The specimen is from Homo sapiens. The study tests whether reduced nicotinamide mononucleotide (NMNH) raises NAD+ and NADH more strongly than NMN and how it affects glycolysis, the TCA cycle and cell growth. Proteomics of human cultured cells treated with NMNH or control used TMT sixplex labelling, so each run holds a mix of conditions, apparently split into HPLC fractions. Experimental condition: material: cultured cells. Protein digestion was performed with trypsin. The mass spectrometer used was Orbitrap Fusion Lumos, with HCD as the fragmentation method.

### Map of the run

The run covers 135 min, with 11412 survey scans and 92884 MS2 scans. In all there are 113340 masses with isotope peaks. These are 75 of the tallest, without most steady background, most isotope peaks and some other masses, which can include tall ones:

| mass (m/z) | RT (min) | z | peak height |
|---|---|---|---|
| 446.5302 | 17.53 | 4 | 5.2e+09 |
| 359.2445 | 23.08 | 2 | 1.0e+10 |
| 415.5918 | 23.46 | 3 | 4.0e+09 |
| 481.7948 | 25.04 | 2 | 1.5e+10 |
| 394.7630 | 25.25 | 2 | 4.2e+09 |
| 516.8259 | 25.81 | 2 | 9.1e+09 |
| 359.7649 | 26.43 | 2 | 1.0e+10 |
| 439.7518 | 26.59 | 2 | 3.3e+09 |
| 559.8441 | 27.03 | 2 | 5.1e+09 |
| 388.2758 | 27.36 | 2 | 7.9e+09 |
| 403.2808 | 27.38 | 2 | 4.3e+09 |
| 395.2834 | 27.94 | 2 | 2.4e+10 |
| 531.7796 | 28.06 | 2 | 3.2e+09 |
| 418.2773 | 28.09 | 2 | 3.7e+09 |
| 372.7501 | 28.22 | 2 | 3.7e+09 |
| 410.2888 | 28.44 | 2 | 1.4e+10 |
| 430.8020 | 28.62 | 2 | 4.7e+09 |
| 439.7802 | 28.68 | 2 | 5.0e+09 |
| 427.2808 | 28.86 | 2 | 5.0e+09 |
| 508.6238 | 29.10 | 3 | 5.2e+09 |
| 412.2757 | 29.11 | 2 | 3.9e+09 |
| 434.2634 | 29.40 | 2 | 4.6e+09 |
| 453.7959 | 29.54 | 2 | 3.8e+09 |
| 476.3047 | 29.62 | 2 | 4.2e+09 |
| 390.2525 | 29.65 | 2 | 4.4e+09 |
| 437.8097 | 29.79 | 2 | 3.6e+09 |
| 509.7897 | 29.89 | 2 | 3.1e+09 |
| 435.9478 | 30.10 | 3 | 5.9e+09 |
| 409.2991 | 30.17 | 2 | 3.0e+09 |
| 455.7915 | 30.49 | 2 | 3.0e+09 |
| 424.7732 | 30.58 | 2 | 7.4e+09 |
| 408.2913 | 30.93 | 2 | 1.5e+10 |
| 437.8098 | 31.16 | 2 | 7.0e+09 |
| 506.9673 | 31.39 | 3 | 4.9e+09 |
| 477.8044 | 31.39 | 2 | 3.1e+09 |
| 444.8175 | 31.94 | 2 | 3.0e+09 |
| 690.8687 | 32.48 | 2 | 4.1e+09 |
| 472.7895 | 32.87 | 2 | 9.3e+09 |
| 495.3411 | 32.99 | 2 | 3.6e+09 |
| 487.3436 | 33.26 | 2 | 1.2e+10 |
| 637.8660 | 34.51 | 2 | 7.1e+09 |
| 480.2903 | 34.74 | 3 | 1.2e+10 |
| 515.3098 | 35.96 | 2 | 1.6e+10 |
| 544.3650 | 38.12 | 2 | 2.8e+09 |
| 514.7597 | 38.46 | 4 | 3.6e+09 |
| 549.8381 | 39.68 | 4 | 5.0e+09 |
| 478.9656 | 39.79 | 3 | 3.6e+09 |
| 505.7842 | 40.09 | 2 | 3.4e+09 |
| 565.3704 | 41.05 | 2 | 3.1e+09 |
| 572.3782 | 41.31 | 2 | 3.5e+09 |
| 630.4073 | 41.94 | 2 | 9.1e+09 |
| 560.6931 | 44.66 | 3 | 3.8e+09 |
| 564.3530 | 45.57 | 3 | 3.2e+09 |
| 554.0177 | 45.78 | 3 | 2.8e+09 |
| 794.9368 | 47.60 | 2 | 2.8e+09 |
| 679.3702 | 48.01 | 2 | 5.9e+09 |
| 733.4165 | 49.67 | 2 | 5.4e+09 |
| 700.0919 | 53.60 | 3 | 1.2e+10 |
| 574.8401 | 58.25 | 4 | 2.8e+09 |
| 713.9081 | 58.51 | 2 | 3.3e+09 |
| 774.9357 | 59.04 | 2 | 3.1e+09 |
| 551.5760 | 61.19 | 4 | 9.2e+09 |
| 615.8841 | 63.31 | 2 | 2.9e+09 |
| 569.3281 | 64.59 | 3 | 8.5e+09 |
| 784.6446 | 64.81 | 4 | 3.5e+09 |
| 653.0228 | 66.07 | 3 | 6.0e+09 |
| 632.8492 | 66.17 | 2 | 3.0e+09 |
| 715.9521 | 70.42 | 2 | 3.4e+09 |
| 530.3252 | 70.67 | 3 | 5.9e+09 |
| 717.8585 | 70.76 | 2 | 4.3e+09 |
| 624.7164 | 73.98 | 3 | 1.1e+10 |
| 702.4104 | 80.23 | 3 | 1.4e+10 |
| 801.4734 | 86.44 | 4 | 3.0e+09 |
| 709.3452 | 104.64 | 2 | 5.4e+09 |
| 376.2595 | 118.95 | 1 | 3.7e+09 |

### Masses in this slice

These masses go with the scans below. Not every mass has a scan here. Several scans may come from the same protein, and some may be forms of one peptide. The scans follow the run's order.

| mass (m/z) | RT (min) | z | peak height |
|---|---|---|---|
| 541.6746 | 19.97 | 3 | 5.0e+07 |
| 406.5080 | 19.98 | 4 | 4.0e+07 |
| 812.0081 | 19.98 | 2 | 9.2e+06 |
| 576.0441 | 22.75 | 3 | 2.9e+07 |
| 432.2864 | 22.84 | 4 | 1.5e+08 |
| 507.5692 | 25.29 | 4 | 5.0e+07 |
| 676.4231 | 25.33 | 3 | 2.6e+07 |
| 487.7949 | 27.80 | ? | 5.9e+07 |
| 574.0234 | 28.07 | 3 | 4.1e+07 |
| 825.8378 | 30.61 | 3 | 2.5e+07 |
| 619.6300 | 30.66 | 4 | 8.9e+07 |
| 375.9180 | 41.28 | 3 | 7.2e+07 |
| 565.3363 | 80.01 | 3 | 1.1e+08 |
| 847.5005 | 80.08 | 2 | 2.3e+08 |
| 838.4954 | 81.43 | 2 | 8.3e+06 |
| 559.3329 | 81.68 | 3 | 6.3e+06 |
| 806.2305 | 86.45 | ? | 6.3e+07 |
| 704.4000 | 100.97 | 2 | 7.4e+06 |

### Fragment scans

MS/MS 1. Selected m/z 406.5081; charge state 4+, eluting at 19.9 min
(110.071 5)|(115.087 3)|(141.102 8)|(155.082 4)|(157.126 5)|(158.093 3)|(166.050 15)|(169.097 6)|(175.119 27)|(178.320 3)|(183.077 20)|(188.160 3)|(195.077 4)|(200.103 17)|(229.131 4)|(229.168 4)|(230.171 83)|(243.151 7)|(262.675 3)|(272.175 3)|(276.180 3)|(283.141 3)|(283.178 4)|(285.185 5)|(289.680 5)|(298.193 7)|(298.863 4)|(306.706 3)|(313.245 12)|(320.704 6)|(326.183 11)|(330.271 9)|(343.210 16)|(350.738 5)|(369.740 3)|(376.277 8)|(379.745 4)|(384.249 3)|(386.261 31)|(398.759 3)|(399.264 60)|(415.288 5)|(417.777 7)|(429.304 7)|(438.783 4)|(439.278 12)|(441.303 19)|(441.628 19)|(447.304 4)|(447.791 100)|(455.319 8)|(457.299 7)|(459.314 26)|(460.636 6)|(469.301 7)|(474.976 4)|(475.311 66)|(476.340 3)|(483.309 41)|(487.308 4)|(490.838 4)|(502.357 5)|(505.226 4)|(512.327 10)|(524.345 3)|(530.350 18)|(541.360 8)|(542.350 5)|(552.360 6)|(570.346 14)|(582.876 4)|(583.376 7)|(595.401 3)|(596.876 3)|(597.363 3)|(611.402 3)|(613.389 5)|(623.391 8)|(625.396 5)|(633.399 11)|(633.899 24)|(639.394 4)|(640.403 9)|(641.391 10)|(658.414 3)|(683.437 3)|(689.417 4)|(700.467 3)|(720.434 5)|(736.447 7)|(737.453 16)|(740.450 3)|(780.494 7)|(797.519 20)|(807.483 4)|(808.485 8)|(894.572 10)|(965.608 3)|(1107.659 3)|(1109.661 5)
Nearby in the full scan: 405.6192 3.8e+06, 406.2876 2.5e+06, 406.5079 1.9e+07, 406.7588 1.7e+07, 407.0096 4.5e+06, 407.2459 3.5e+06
Explained peaks: 175.119 [y1 +R]; 343.210 [y3 +PA]; 700.467 [y4 +K(+229.16)]; 350.738 [y4(2+)]; 797.519 [y5 +P]; 399.264 [y5(2+)]; 894.572 [y6 +P]; 447.791 [y6(2+)]; 298.863 [y6(3+)]; 965.608 [y7 +A]; 483.309 [y7(2+)]; 441.628 [y8(3+) +K(+229.16)]; 475.311 [y9(3+) +T]; 200.103 [b2 +AQ]; 658.414 [b4 +TK(+229.16)]; 158.093 [y1-17]; 229.131 [y2-17]; 326.183 [y3-17]; 683.437 [y4-17]; 780.494 [y5-17]; 439.278 [y6-17(2+)]; 183.077 [b2-17]; 283.141 [b3-18]; 640.403 [b4-18]; 320.704 [b4-18(2+)]; 808.485 [b6-18]; 141.102 [int(AP-28)]; 169.097 [int(AP)]; 429.304 [int(K(+229.16)A)]; 441.303 [int(TK(+229.16)-18)]; 455.319 [int(PK(+229.16))]; 459.314 [int(TK(+229.16))]; 530.350 [int(TK(+229.16)A)]; 230.171 [whole tag]
Candidate: AQTK(+229.16)APPK(+229.16)PAR
Estimated probability: 0.99

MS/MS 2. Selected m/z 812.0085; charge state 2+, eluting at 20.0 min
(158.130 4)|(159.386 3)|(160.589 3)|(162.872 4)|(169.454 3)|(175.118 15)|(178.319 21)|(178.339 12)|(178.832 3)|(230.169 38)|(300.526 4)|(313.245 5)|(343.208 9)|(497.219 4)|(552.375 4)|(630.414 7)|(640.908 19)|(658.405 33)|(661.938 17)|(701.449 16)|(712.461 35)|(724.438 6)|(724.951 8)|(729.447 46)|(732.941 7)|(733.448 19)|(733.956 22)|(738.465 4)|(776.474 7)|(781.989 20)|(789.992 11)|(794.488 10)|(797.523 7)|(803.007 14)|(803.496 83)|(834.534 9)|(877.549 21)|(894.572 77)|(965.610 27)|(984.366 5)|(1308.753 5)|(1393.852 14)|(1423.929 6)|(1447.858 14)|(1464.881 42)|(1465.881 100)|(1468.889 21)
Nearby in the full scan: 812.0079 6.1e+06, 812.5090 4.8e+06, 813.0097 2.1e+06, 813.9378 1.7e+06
Same neutral mass as scan 1, in a different charge state and at about the same time. Shared peaks include scan 1's b4, y1, y3, y5, y6 and y7.
Explained peaks: 175.118 [y1 +R]; 343.208 [y3 +PA]; 797.523 [y5 +PK(+229.16)]; 894.572 [y6 +P]; 965.610 [y7 +A]; 661.938 [y8(2+) +K(+229.16)]; 1423.929 [y9 +T]; 712.461 [y9(2+)]; 658.405 [b4]; 729.447 [b5 +A]; 640.908 [b8(2+) +PPK(+229.16)]; 724.951 [b10(2+) +PA]; 877.549 [y6-17]; 630.414 [a4]; 701.449 [a5]; 803.007 [precursor-18(2+)]; 803.496 [precursor-17(2+)]; 552.375 [int(PPK(+229.16))]; 230.169 [whole tag]
Candidate: AQTK(+229.16)APPK(+229.16)PAR
Estimated probability: 0.99

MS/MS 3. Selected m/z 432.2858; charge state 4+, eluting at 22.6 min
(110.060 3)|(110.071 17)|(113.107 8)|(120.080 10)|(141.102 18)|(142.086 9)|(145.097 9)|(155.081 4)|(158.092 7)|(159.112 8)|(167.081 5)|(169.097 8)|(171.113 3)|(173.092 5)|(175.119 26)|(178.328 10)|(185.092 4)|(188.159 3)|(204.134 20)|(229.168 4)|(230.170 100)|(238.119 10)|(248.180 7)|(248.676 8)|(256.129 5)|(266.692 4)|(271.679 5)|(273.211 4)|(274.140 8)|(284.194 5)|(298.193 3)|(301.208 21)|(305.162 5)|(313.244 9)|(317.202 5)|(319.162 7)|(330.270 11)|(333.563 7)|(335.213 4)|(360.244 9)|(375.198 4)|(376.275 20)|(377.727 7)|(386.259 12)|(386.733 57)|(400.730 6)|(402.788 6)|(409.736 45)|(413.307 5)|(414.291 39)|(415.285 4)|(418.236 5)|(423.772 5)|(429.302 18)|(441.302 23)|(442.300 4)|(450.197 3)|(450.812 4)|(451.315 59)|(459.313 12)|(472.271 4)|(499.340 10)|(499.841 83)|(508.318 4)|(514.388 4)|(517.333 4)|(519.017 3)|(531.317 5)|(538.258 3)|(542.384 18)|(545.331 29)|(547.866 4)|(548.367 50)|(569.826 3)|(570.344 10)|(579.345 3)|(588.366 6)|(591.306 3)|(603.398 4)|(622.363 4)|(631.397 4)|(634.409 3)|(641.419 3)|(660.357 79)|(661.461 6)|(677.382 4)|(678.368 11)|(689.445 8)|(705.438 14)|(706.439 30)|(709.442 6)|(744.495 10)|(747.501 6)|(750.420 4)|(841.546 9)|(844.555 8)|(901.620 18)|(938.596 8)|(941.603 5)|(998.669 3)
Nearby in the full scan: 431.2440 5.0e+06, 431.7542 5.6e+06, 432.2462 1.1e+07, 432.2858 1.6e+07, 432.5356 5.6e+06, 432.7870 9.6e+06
Explained peaks: 376.275 [y1 +K(+229.16)]; 402.788 [y3(2+) +AK(+229.16)]; 901.620 [y4 +P]; 451.315 [y4(2+)]; 998.669 [y5 +P]; 499.841 [y5(2+)]; 333.563 [y5(3+)]; 548.367 [y6(2+) +P]; 173.092 [b2 +AT]; 274.140 [b3 +T]; 631.397 [b4 +K(+229.16)]; 155.081 [b2-18]; 256.129 [b3-18]; 145.097 [a2]; 603.398 [a4]; 230.170 [whole tag]
Candidate: ATTK(+229.16)PPPAK(+229.16)K(+229.16)
Estimated probability: 0.99

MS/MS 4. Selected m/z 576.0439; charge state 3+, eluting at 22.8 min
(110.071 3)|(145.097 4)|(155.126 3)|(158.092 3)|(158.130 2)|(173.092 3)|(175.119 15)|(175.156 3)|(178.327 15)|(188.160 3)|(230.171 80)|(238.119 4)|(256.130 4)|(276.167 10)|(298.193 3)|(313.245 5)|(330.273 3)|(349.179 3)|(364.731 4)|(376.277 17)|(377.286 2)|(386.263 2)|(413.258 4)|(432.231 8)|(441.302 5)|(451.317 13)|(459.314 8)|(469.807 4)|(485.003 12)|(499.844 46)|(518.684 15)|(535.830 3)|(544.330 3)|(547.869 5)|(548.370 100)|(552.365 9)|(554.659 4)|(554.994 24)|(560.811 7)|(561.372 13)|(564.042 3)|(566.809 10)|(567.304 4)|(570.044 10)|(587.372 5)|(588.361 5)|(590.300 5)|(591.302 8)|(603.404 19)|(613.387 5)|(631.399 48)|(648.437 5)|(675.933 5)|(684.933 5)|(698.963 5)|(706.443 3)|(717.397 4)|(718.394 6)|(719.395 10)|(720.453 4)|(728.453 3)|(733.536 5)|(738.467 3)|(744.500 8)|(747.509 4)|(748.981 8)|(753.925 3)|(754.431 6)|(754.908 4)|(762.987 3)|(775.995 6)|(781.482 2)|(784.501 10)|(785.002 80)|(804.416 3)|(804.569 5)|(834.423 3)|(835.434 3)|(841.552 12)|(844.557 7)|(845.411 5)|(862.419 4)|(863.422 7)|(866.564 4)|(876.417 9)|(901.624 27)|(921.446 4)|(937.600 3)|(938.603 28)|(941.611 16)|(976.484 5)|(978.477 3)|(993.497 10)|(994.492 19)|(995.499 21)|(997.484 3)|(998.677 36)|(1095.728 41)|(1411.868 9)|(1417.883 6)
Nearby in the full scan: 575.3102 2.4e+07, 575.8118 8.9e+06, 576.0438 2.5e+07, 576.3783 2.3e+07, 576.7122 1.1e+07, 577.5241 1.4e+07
The same neutral mass as scan 3, at another charge and at about the same time. Recurring here: scan 3's b2, b4, y1, y4, y4(2+), y5, y5(2+) and y6(2+).
Explained peaks: 376.277 [y1 +K(+229.16)]; 733.536 [y2 +K(+229.16)]; 804.569 [y3 +A]; 901.624 [y4 +P]; 451.317 [y4(2+)]; 998.677 [y5 +P]; 499.844 [y5(2+)]; 1095.728 [y6 +P]; 548.370 [y6(2+)]; 485.003 [y7(3+) +K(+229.16)]; 518.684 [y8(3+) +T]; 552.365 [y9(3+) +T]; 173.092 [b2 +AT]; 631.399 [b4 +TK(+229.16)]; 728.453 [b5 +P]; 364.731 [b5(2+)]; 413.258 [b6(2+) +P]; 675.933 [b9(2+) +PAK(+229.16)]; 256.130 [b3-18]; 613.387 [b4-18]; 145.097 [a2]; 603.404 [a4]; 570.044 [precursor-18(3+)]; 230.171 [whole tag]
Candidate: ATTK(+229.16)PPPAK(+229.16)K(+229.16)
Estimated probability: 0.99

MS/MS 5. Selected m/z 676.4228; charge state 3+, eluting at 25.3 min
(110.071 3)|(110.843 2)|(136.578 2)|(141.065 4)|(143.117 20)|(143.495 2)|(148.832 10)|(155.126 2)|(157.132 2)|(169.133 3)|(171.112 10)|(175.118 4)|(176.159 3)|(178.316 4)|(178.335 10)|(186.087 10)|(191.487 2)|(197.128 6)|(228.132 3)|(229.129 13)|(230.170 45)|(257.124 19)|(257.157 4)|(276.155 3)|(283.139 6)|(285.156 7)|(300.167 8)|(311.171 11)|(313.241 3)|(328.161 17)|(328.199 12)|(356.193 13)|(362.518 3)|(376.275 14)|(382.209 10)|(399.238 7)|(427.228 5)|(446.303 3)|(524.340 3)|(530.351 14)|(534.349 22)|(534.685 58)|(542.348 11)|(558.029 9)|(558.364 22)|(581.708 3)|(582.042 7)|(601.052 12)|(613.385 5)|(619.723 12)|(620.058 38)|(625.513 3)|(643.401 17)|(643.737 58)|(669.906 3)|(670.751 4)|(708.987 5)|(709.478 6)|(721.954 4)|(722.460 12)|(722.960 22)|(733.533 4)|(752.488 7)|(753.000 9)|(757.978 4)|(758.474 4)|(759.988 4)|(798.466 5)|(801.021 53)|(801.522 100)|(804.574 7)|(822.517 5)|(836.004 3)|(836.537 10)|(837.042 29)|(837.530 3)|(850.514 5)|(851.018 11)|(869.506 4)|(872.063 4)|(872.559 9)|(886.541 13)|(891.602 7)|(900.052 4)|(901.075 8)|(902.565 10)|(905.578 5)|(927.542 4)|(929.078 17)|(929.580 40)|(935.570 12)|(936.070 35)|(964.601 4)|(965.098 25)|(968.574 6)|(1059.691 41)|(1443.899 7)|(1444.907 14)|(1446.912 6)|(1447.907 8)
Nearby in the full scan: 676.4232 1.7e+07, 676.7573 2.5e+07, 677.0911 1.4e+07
Explained peaks: 376.275 [y1 +K(+229.16)]; 733.533 [y2 +K(+229.16)]; 804.574 [y3 +A]; 891.602 [y4 +S]; 446.303 [y4(2+)]; 1059.691 [y6 +PA]; 530.351 [y6(2+)]; 708.987 [y7(2+) +K(+229.16)]; 752.488 [y8(2+) +S]; 801.021 [y9(2+) +P]; 836.537 [y10(2+) +A]; 872.063 [y11(2+) +A]; 929.078 [y13(2+) +GG]; 619.723 [y13(3+)]; 964.601 [y14(2+) +A]; 643.401 [y14(3+)]; 171.112 [b2 +VA]; 228.132 [b3 +G]; 285.156 [b4 +G]; 356.193 [b5 +A]; 427.228 [b6 +A]; 968.574 [b9 +PSK(+229.16)]; 143.117 [a2]; 328.199 [a5]; 399.238 [a6]; 670.751 [precursor-17(3+)]; 186.087 [int(AGG)]; 257.124 [int(AGGA)]; 524.340 [int(PSK(+229.16)-18)]; 542.348 [int(PSK(+229.16))]; 613.385 [int(APSK(+229.16))]; 230.170 [whole tag]; 801.522 [y9(2+) 13C]
Candidate: VAGGAAPSK(+229.16)PASAK(+229.16)K(+229.16)
Estimated probability: 0.99

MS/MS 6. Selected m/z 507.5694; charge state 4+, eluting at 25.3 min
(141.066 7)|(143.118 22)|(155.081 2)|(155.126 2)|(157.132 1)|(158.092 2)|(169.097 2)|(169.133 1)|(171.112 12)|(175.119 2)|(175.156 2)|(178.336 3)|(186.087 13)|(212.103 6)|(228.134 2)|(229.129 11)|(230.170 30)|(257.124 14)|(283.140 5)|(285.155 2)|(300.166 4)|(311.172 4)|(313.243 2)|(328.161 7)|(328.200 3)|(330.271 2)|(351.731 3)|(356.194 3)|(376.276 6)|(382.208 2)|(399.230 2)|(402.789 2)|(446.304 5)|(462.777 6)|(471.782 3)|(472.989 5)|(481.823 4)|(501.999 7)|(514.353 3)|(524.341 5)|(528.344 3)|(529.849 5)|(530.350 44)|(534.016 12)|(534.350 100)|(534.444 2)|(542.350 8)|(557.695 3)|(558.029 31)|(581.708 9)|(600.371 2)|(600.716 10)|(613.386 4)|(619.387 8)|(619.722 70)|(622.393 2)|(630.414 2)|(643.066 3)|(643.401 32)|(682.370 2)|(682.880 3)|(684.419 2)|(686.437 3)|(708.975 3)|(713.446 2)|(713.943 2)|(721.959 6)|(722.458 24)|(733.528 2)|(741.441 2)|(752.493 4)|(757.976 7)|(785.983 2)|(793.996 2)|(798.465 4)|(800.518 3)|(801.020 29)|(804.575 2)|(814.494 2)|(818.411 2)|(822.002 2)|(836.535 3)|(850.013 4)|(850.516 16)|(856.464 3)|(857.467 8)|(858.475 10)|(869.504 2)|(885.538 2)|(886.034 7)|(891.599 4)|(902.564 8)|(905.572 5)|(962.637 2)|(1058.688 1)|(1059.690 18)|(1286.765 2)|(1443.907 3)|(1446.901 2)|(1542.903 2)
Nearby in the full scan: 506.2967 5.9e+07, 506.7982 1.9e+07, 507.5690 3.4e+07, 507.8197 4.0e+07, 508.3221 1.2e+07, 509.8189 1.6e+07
The same neutral mass as scan 5, at another charge and at about the same time. Shared peaks include scan 5's y6, y6(2+), y7(2+), y8(2+), y9(2+), y10(2+), y13(3+) and y14(3+).
Explained peaks: 376.276 [y1 +K(+229.16)]; 733.528 [y2 +K(+229.16)]; 804.575 [y3 +A]; 402.789 [y3(2+)]; 891.599 [y4 +S]; 446.304 [y4(2+)]; 962.637 [y5 +A]; 481.823 [y5(2+)]; 1059.690 [y6 +P]; 530.350 [y6(2+)]; 708.975 [y7(2+) +K(+229.16)]; 472.989 [y7(3+)]; 752.493 [y8(2+) +S]; 501.999 [y8(3+)]; 801.020 [y9(2+) +P]; 534.350 [y9(3+)]; 836.535 [y10(2+) +A]; 558.029 [y10(3+)]; 581.708 [y11(3+) +A]; 600.716 [y12(3+) +G]; 619.722 [y13(3+) +G]; 643.401 [y14(3+) +A]; 171.112 [b2 +VA]; 228.134 [b3 +G]; 285.155 [b4 +G]; 356.194 [b5 +A]; 143.118 [a2]; 328.200 [a5]; 169.097 [int(AP)]; 186.087 [int(AGG)]; 257.124 [int(AGGA)]; 524.341 [int(PSK(+229.16)-18)]; 542.350 [int(PSK(+229.16))]; 613.386 [int(APSK(+229.16))]; 684.419 [int(PASAK(+229.16))]; 230.170 [whole tag]
Candidate: VAGGAAPSK(+229.16)PASAK(+229.16)K(+229.16)
Estimated probability: 0.99

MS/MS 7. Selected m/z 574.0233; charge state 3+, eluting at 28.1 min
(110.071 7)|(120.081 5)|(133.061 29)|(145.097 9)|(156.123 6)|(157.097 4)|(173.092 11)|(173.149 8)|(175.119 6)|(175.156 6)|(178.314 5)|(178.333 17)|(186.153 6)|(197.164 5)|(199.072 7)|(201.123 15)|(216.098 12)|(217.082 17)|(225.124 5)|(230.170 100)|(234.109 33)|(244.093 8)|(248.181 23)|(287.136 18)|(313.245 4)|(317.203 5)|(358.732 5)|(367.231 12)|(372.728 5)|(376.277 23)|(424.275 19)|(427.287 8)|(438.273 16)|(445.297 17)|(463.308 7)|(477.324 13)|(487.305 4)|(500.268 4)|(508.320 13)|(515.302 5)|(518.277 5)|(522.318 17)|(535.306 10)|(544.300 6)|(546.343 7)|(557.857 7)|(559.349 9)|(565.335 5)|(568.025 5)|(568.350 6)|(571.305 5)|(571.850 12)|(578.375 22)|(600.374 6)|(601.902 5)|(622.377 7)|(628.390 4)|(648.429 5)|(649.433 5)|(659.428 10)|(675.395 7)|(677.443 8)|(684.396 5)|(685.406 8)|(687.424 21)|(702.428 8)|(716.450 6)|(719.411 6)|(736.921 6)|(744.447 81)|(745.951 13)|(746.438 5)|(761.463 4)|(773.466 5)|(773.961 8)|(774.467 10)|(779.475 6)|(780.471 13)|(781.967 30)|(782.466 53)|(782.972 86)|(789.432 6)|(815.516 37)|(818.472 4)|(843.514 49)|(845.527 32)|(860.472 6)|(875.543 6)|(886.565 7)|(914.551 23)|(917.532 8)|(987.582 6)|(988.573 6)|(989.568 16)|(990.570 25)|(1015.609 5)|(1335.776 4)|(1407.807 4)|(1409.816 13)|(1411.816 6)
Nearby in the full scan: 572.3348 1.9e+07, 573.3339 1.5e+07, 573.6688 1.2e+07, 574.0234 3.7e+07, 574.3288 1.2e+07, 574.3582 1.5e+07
Explained peaks: 376.277 [y1 +K(+229.16)]; 477.324 [y2 +T]; 578.375 [y3 +T]; 677.443 [y4 +V]; 845.527 [y6 +PA]; 601.902 [y7(2+) +K(+229.16)]; 702.428 [y9(2+) +SN]; 317.203 [b1 +(+229.16)-S]; 518.277 [b3 +SN]; 875.543 [b4 +K(+229.16)]; 438.273 [b4(2+)]; 522.318 [b6(2+) +PA]; 571.850 [b7(2+) +V]; 622.377 [b8(2+) +T]; 659.428 [y4-18]; 500.268 [b3-18]; 568.025 [precursor-18(3+)]; 568.350 [precursor-17(3+)]; 230.170 [whole tag]
Candidate: (+229.16)-SSNK(+229.16)PAVTTK(+229.16)
Estimated probability: 0.99

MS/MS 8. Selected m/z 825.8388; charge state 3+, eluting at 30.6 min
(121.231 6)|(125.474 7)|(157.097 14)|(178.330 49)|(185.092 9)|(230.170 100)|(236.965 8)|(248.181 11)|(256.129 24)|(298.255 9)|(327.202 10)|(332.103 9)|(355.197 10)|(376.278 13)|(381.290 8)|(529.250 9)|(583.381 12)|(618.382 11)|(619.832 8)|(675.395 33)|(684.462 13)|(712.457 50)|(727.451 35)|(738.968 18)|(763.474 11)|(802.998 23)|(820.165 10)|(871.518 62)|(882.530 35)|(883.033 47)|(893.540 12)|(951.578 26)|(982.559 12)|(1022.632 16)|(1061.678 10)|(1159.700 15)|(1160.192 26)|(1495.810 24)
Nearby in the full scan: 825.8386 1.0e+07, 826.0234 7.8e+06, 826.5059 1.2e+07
Explained peaks: 376.278 [y1 +K(+229.16)]; 618.382 [y4 +GGQ]; 675.395 [y5 +G]; 871.518 [y7 +PV]; 727.451 [y10(2+) +PK(+229.16)Q]; 882.530 [y14(2+)]; 185.092 [b2 +SP]; 256.129 [b3 +A]; 355.197 [b4 +V]; 712.457 [b5 +K(+229.16)]; 951.578 [b8 +PAA]; 1022.632 [b9 +A]; 738.968 [b11(2+) +PK(+229.16)]; 802.998 [b12(2+) +Q]; 982.559 [y8-17]; 157.097 [a2]; 327.202 [a4]; 684.462 [a5]; 820.165 [precursor-17(3+)]; 230.170 [whole tag]; 883.033 [y14(2+) 13C]
Candidate: SPAVK(+229.16)PAAAPK(+229.16)QPVGGGQK(+229.16)
Estimated probability: 0.99

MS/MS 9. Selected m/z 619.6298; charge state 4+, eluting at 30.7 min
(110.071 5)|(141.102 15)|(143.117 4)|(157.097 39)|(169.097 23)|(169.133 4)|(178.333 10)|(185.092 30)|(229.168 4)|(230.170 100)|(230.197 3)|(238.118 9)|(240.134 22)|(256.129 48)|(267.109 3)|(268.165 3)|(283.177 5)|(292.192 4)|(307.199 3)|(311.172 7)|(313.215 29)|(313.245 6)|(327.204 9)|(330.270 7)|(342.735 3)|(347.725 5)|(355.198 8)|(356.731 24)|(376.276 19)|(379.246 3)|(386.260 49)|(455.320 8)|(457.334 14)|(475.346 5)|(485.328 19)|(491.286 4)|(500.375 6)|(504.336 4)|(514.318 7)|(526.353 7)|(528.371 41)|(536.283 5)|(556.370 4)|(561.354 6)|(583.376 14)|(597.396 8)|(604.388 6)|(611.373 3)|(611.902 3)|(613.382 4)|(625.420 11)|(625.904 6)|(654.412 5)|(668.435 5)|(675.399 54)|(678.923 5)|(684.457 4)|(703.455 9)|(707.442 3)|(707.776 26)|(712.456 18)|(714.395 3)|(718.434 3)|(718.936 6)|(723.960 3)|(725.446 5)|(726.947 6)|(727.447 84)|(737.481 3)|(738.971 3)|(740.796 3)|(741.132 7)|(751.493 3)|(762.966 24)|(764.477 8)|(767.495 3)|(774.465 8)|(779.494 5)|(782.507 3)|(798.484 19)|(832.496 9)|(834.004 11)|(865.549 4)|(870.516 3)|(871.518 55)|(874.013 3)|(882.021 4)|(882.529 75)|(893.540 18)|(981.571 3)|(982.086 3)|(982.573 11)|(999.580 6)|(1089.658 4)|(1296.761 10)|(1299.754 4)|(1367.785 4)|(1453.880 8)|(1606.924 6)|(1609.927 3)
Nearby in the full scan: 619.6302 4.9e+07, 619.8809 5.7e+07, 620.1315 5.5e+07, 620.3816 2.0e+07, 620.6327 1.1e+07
Same neutral mass as scan 8, at another charge and at about the same time. Shared peaks include that scan's b4, b5, b11(2+), y1, y5, y7, y10(2+) and y14(2+).
Explained peaks: 376.276 [y1 +K(+229.16)]; 504.336 [y2 +Q]; 561.354 [y3 +G]; 675.399 [y5 +GG]; 774.465 [y6 +V]; 871.518 [y7 +P]; 999.580 [y8 +Q]; 678.923 [y9(2+) +K(+229.16)]; 1453.880 [y10 +P]; 727.447 [y10(2+)]; 762.966 [y11(2+) +A]; 798.484 [y12(2+) +A]; 834.004 [y13(2+) +A]; 882.529 [y14(2+) +P]; 707.776 [y15(3+) +K(+229.16)]; 740.796 [y16(3+) +V]; 764.477 [y17(3+) +A]; 185.092 [b2 +SP]; 256.129 [b3 +A]; 355.198 [b4 +V]; 712.456 [b5 +K(+229.16)]; 356.731 [b5(2+)]; 738.971 [b11(2+)]; 718.936 [y10-17(2+)]; 874.013 [y14-17(2+)]; 238.118 [b3-18]; 347.725 [b5-18(2+)]; 157.097 [a2]; 327.204 [a4]; 684.457 [a5]; 141.102 [int(PA-28)]; 169.097 [int(PA)]; 240.134 [int(PAA)]; 268.165 [int(PAV)]; 311.172 [int(PAAA)]; 455.320 [int(K(+229.16)P)]; 457.334 [int(VK(+229.16))]; 526.353 [int(K(+229.16)PA)]; 528.371 [int(AVK(+229.16))]; 583.376 [int(PK(+229.16)Q)]; 597.396 [int(K(+229.16)PAA)]; 625.420 [int(PAVK(+229.16))]; 654.412 [int(APK(+229.16)Q)]; 779.494 [int(PK(+229.16)QPV)]; 230.170 [whole tag]; 741.132 [y16(3+) 13C]
Candidate: SPAVK(+229.16)PAAAPK(+229.16)QPVGGGQK(+229.16)
Estimated probability: 0.99

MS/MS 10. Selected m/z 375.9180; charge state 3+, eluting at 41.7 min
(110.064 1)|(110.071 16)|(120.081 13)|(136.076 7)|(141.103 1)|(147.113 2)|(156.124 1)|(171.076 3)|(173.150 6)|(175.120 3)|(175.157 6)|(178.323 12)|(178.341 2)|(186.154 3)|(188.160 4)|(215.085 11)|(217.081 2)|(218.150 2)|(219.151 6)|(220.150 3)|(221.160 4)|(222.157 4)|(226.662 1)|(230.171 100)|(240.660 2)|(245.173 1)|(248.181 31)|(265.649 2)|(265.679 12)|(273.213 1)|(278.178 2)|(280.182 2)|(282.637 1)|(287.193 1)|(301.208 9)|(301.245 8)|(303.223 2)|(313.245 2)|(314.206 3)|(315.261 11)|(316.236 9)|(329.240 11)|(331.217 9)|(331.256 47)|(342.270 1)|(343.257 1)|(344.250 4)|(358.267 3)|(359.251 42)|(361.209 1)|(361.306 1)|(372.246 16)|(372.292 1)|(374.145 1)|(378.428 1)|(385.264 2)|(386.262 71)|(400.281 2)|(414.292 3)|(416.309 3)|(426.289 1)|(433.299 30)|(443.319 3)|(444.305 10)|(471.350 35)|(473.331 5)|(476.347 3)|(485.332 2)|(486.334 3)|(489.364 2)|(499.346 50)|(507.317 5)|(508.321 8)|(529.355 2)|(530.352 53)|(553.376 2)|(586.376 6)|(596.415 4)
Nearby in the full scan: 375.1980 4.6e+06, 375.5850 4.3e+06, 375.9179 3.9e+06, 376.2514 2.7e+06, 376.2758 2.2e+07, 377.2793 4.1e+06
Explained peaks: 433.299 [y2 +GK(+229.16)]; 530.352 [y3 +P]; 265.679 [y3(2+)]; 314.206 [y4(2+) +P]; 329.240 [b1 +(+229.16)-V]; 386.262 [b2 +G]; 499.346 [b3 +L]; 359.251 [y1-17]; 301.245 [a1]; 358.267 [a2]; 471.350 [a3]; 230.171 [whole tag]
Candidate: (+229.16)-VGLPPGK(+229.16)
Estimated probability: 0.90

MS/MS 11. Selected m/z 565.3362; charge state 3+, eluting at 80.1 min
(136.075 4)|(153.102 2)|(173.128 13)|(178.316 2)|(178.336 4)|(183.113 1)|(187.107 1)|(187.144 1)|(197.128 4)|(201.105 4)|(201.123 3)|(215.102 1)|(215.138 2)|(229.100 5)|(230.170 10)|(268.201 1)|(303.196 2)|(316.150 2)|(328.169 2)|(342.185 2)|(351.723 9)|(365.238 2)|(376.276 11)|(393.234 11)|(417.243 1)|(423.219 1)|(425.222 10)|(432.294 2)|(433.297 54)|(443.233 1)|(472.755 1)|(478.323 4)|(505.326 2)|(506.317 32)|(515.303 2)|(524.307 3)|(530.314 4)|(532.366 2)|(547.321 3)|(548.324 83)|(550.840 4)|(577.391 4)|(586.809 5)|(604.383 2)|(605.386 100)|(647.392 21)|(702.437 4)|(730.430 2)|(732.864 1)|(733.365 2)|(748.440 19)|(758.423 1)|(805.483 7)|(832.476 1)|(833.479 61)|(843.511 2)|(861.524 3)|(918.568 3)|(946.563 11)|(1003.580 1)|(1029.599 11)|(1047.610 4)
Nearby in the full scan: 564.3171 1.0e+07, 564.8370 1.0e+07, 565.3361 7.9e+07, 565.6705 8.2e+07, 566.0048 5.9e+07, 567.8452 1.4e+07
Explained peaks: 376.276 [y1 +K(+229.16)]; 433.297 [y2 +G]; 548.324 [y3 +D]; 647.392 [y4 +V]; 748.440 [y5 +T]; 861.524 [y6 +L]; 393.234 [b1 +(+229.16)-Y]; 506.317 [b2 +I]; 605.386 [b3 +V]; 702.437 [b4 +P]; 833.479 [b5 +M]; 946.563 [b6 +L]; 1047.610 [b7 +T]; 530.314 [y3-18]; 730.430 [y5-18]; 843.511 [y6-18]; 1029.599 [b7-18]; 365.238 [a1]; 478.323 [a2]; 577.391 [a3]; 805.483 [a5]; 918.568 [a6]; 173.128 [int(TV-28)]; 183.113 [int(TV-18)]; 187.107 [int(VD-28)]; 187.144 [int(LT-28)]; 197.128 [int(VP)]; 201.105 [int(PM-28)]; 201.123 [int(TV)]; 215.102 [int(VD)]; 215.138 [int(LT)]; 229.100 [int(PM)]; 316.150 [int(TVD)]; 328.169 [int(VPM)]; 342.185 [int(PML)]; 443.233 [int(PMLT)]; 136.075 [imm(Y)]; 230.170 [whole tag]
Candidate: (+229.16)-YIVPMLTVDGK(+229.16)
Estimated probability: 0.99

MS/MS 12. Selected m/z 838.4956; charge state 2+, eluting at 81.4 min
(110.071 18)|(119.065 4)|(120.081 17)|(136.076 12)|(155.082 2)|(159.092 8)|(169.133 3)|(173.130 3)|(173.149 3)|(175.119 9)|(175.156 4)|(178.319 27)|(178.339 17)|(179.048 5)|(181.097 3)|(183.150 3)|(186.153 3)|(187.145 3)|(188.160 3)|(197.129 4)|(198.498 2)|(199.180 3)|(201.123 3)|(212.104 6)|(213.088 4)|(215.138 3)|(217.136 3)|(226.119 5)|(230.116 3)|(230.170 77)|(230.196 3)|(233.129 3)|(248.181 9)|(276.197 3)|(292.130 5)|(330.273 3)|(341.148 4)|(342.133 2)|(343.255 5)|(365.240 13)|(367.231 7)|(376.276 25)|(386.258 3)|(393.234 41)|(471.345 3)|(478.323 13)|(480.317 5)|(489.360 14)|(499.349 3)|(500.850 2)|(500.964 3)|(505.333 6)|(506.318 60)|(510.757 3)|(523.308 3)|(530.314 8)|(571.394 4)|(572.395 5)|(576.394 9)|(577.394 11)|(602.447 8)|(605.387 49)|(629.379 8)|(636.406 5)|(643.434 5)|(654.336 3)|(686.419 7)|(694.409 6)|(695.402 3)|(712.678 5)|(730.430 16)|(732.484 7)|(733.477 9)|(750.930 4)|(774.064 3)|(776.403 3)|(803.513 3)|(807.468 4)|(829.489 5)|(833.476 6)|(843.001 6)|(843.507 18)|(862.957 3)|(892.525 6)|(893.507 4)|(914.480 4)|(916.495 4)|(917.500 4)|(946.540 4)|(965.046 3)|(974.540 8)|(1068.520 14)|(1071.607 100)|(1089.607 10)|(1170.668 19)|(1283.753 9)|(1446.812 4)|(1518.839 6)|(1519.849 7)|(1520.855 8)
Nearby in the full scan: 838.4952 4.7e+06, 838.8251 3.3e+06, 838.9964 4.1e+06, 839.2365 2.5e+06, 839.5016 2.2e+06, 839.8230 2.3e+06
Against scan 11, the neutral mass is about 18.01 Da lighter. Recurring here: scan 11's b1, b2, b3, b5 and y1. Moved by the same mass: that scan's y3 to 530.314, y4 to 629.379, y5 to 730.430, y6 to 843.507.
Explained peaks: 376.276 [y1 +K(+229.16)]; 530.314 [y3 +D(-18.01)G]; 629.379 [y4 +V]; 730.430 [y5 +T]; 843.507 [y6 +L]; 974.540 [y7 +M]; 1071.607 [y8 +P]; 1170.668 [y9 +V]; 1283.753 [y10 +I]; 393.234 [b1 +(+229.16)-Y]; 506.318 [b2 +I]; 605.387 [b3 +V]; 833.476 [b5 +PM]; 365.240 [a1]; 478.323 [a2]; 577.394 [a3]; 829.489 [precursor-18(2+)]; 169.133 [int(VP-28)]; 173.130 [int(TV-28)]; 187.145 [int(LT-28)]; 197.129 [int(VP)]; 201.123 [int(TV)]; 215.138 [int(LT)]; 136.076 [imm(Y)]; 230.170 [whole tag]
Candidate: (+229.16)-YIVPMLTVD(-18.01)GK(+229.16)
Estimated probability: 0.85

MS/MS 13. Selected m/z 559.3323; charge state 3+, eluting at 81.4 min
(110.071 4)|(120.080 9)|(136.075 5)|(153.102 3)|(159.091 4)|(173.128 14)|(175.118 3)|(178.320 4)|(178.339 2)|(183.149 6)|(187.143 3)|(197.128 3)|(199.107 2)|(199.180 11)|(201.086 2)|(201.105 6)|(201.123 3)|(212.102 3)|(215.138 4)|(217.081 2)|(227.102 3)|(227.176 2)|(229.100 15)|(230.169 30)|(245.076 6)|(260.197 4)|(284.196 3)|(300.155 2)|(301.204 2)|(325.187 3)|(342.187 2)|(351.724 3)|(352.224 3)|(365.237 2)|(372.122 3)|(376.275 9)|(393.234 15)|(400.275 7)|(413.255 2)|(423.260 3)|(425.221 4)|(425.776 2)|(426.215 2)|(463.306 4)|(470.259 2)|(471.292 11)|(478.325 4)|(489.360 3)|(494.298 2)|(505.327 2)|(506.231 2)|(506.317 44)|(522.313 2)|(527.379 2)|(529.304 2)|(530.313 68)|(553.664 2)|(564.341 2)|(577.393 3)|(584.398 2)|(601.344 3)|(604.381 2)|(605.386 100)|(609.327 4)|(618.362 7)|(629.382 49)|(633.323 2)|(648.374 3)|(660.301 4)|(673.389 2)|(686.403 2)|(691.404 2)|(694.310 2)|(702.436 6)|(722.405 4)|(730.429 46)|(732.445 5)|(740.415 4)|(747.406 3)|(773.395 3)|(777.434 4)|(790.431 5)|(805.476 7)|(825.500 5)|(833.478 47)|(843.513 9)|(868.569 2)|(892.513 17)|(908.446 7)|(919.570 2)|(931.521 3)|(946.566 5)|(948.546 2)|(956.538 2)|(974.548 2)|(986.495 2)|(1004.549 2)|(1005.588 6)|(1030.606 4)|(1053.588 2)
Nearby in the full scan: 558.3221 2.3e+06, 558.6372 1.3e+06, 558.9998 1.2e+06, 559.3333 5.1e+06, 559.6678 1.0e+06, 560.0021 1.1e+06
The same neutral mass as scan 12, in a different charge state and at about the same time. The peaks in common include scan 12's b3, b5, y1, y3, y4, y5, y6 and y7.
Explained peaks: 376.275 [y1 +K(+229.16)]; 530.313 [y3 +D(-18.01)G]; 629.382 [y4 +V]; 730.429 [y5 +T]; 843.513 [y6 +L]; 974.548 [y7 +M]; 393.234 [b1 +(+229.16)-Y]; 506.317 [b2 +I]; 605.386 [b3 +V]; 702.436 [b4 +P]; 833.478 [b5 +M]; 946.566 [b6 +L]; 825.500 [y6-18]; 413.255 [y6-18(2+)]; 956.538 [y7-18]; 1053.588 [y8-18]; 365.237 [a1]; 478.325 [a2]; 577.393 [a3]; 173.128 [int(TV-28)]; 187.143 [int(LT-28)]; 197.128 [int(VP)]; 201.105 [int(PM-28)]; 201.123 [int(TV)]; 215.138 [int(LT)]; 229.100 [int(PM)]; 342.187 [int(PML)]; 136.075 [imm(Y)]; 230.169 [whole tag]
Candidate: (+229.16)-YIVPMLTVD(-18.01)GK(+229.16)
Estimated probability: 0.90

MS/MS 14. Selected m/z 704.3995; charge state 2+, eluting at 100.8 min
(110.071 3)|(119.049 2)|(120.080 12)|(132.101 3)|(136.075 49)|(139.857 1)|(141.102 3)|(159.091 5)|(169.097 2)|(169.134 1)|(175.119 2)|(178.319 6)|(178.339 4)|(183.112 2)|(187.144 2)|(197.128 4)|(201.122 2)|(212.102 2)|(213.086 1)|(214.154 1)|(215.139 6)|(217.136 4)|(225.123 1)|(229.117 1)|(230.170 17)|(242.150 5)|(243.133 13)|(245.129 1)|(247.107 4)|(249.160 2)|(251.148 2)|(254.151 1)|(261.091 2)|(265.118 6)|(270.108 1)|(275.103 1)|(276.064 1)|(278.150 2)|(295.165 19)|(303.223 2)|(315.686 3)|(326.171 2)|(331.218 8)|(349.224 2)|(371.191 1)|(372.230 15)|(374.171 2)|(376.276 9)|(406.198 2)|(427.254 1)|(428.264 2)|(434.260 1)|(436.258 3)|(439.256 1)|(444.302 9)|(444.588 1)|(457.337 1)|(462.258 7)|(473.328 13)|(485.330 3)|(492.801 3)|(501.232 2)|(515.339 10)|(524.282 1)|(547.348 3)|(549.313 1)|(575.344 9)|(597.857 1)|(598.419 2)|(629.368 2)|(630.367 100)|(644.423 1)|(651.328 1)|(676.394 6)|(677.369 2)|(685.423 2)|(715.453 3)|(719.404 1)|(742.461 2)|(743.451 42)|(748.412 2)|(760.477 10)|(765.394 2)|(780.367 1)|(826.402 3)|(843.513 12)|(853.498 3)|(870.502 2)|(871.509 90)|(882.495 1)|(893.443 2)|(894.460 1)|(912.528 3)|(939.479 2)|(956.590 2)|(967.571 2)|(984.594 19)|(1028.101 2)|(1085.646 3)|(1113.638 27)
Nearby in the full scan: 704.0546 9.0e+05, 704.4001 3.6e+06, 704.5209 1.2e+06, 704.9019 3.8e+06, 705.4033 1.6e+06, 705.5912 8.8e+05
Explained peaks: 132.101 [y1 +L]; 295.165 [y2 +Y]; 331.218 [b1 +(+229.16)-T]; 444.302 [b2 +L]; 515.339 [b3 +A]; 630.367 [b4 +D]; 743.451 [b5 +L]; 871.509 [b6 +Q]; 984.594 [b7 +L]; 1113.638 [b8 +E]; 406.198 [y3-18]; 853.498 [b6-18]; 967.571 [b7-17]; 303.223 [a1]; 715.453 [a5]; 843.513 [a6]; 1085.646 [a8]; 201.122 [int(DL-28)]; 214.154 [int(LQ-28)]; 215.139 [int(LE-28)]; 225.123 [int(LE-18)]; 229.117 [int(DL)]; 242.150 [int(LQ)]; 243.133 [int(LE)]; 371.191 [int(QLE)]; 136.075 [imm(Y)]; 230.170 [whole tag]
Candidate: (+229.16)-TLADLQLEYL
Estimated probability: 0.99

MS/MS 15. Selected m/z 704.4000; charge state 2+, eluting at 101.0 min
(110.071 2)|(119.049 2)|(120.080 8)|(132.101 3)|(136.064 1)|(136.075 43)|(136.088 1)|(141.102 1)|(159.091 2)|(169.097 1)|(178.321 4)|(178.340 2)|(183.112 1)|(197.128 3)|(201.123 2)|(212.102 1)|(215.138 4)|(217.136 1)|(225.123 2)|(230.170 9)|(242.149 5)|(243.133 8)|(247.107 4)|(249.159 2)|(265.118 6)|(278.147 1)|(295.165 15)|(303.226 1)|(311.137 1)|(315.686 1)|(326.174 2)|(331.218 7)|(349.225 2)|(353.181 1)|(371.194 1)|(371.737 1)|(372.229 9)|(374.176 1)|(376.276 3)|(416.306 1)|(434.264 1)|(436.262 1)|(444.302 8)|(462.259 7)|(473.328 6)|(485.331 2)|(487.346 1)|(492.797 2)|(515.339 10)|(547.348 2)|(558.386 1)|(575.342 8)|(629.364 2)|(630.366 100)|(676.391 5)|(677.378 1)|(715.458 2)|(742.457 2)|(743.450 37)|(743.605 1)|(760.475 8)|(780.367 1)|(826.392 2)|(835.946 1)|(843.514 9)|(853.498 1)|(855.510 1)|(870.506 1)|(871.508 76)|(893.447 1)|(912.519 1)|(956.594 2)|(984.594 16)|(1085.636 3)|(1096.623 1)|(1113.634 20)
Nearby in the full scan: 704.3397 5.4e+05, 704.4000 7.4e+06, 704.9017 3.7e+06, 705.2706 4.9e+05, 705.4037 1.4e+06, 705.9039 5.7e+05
The same precursor as scan 14 and at about the same time. Shared peaks include that scan's b3, b4, b5, b6, b7, b8, y1 and y2.
Explained peaks: 132.101 [y1 +L]; 295.165 [y2 +Y]; 331.218 [b1 +(+229.16)-T]; 444.302 [b2 +L]; 515.339 [b3 +A]; 630.366 [b4 +D]; 743.450 [b5 +L]; 871.508 [b6 +Q]; 984.594 [b7 +L]; 1113.634 [b8 +E]; 853.498 [b6-18]; 303.226 [a1]; 416.306 [a2]; 487.346 [a3]; 715.458 [a5]; 843.514 [a6]; 956.594 [a7]; 1085.636 [a8]; 215.138 [int(LE-28)]; 225.123 [int(LE-18)]; 242.149 [int(LQ)]; 243.133 [int(LE)]; 353.181 [int(QLE-18)]; 371.194 [int(QLE)]; 136.075 [imm(Y)]; 230.170 [whole tag]
Candidate: (+229.16)-TLADLQLEYL
Estimated probability: 0.99

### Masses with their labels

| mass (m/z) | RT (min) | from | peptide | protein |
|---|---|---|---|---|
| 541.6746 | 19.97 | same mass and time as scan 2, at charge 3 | AQTK(+229.16)APPK(+229.16)PAR | NOLC1 |
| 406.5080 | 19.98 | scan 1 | AQTK(+229.16)APPK(+229.16)PAR | NOLC1 |
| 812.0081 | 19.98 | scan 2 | AQTK(+229.16)APPK(+229.16)PAR | NOLC1 |
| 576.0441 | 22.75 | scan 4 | ATTK(+229.16)PPPAK(+229.16)K(+229.16) | NOLC1 |
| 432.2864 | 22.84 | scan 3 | ATTK(+229.16)PPPAK(+229.16)K(+229.16) | NOLC1 |
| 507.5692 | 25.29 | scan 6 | VAGGAAPSK(+229.16)PASAK(+229.16)K(+229.16) | NOLC1 |
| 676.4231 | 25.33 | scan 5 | VAGGAAPSK(+229.16)PASAK(+229.16)K(+229.16) | NOLC1 |
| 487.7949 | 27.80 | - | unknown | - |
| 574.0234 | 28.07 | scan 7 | (+229.16)-SSNK(+229.16)PAVTTK(+229.16) | NOLC1 |
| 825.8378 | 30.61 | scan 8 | SPAVK(+229.16)PAAAPK(+229.16)QPVGGGQK(+229.16) | NOLC1 |
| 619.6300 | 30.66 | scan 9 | SPAVK(+229.16)PAAAPK(+229.16)QPVGGGQK(+229.16) | NOLC1 |
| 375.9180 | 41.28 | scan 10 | (+229.16)-VGLPPGK(+229.16) | NOLC1 |
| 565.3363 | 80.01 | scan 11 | (+229.16)-YIVPMLTVDGK(+229.16) | AKR1A1 |
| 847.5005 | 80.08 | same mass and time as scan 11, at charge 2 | (+229.16)-YIVPMLTVDGK(+229.16) | AKR1A1 |
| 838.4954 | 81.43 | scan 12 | (+229.16)-YIVPMLTVD(-18.01)GK(+229.16) | AKR1A1 |
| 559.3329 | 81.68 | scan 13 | (+229.16)-YIVPMLTVD(-18.01)GK(+229.16) | AKR1A1 |
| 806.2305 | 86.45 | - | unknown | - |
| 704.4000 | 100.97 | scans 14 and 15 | (+229.16)-TLADLQLEYL | AKR1A1 |

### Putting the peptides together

- Scans 1, 2, 3, 4, 5, 6, 7, 8, 9 and 10: 6 peptides of Nucleolar and coiled-body phosphoprotein 1 (NOLC1, Q14978). These scans cover residues 112-118, 194-204, 348-357, 387-415 and 497-511 of its 699 residues.
- Scans 11, 12, 13, 14 and 15: 2 peptides of Aldo-keto reductase family 1 member A1 (AKR1A1, P14550). These scans cover residues 98-107 and 298-308 of its 325 residues.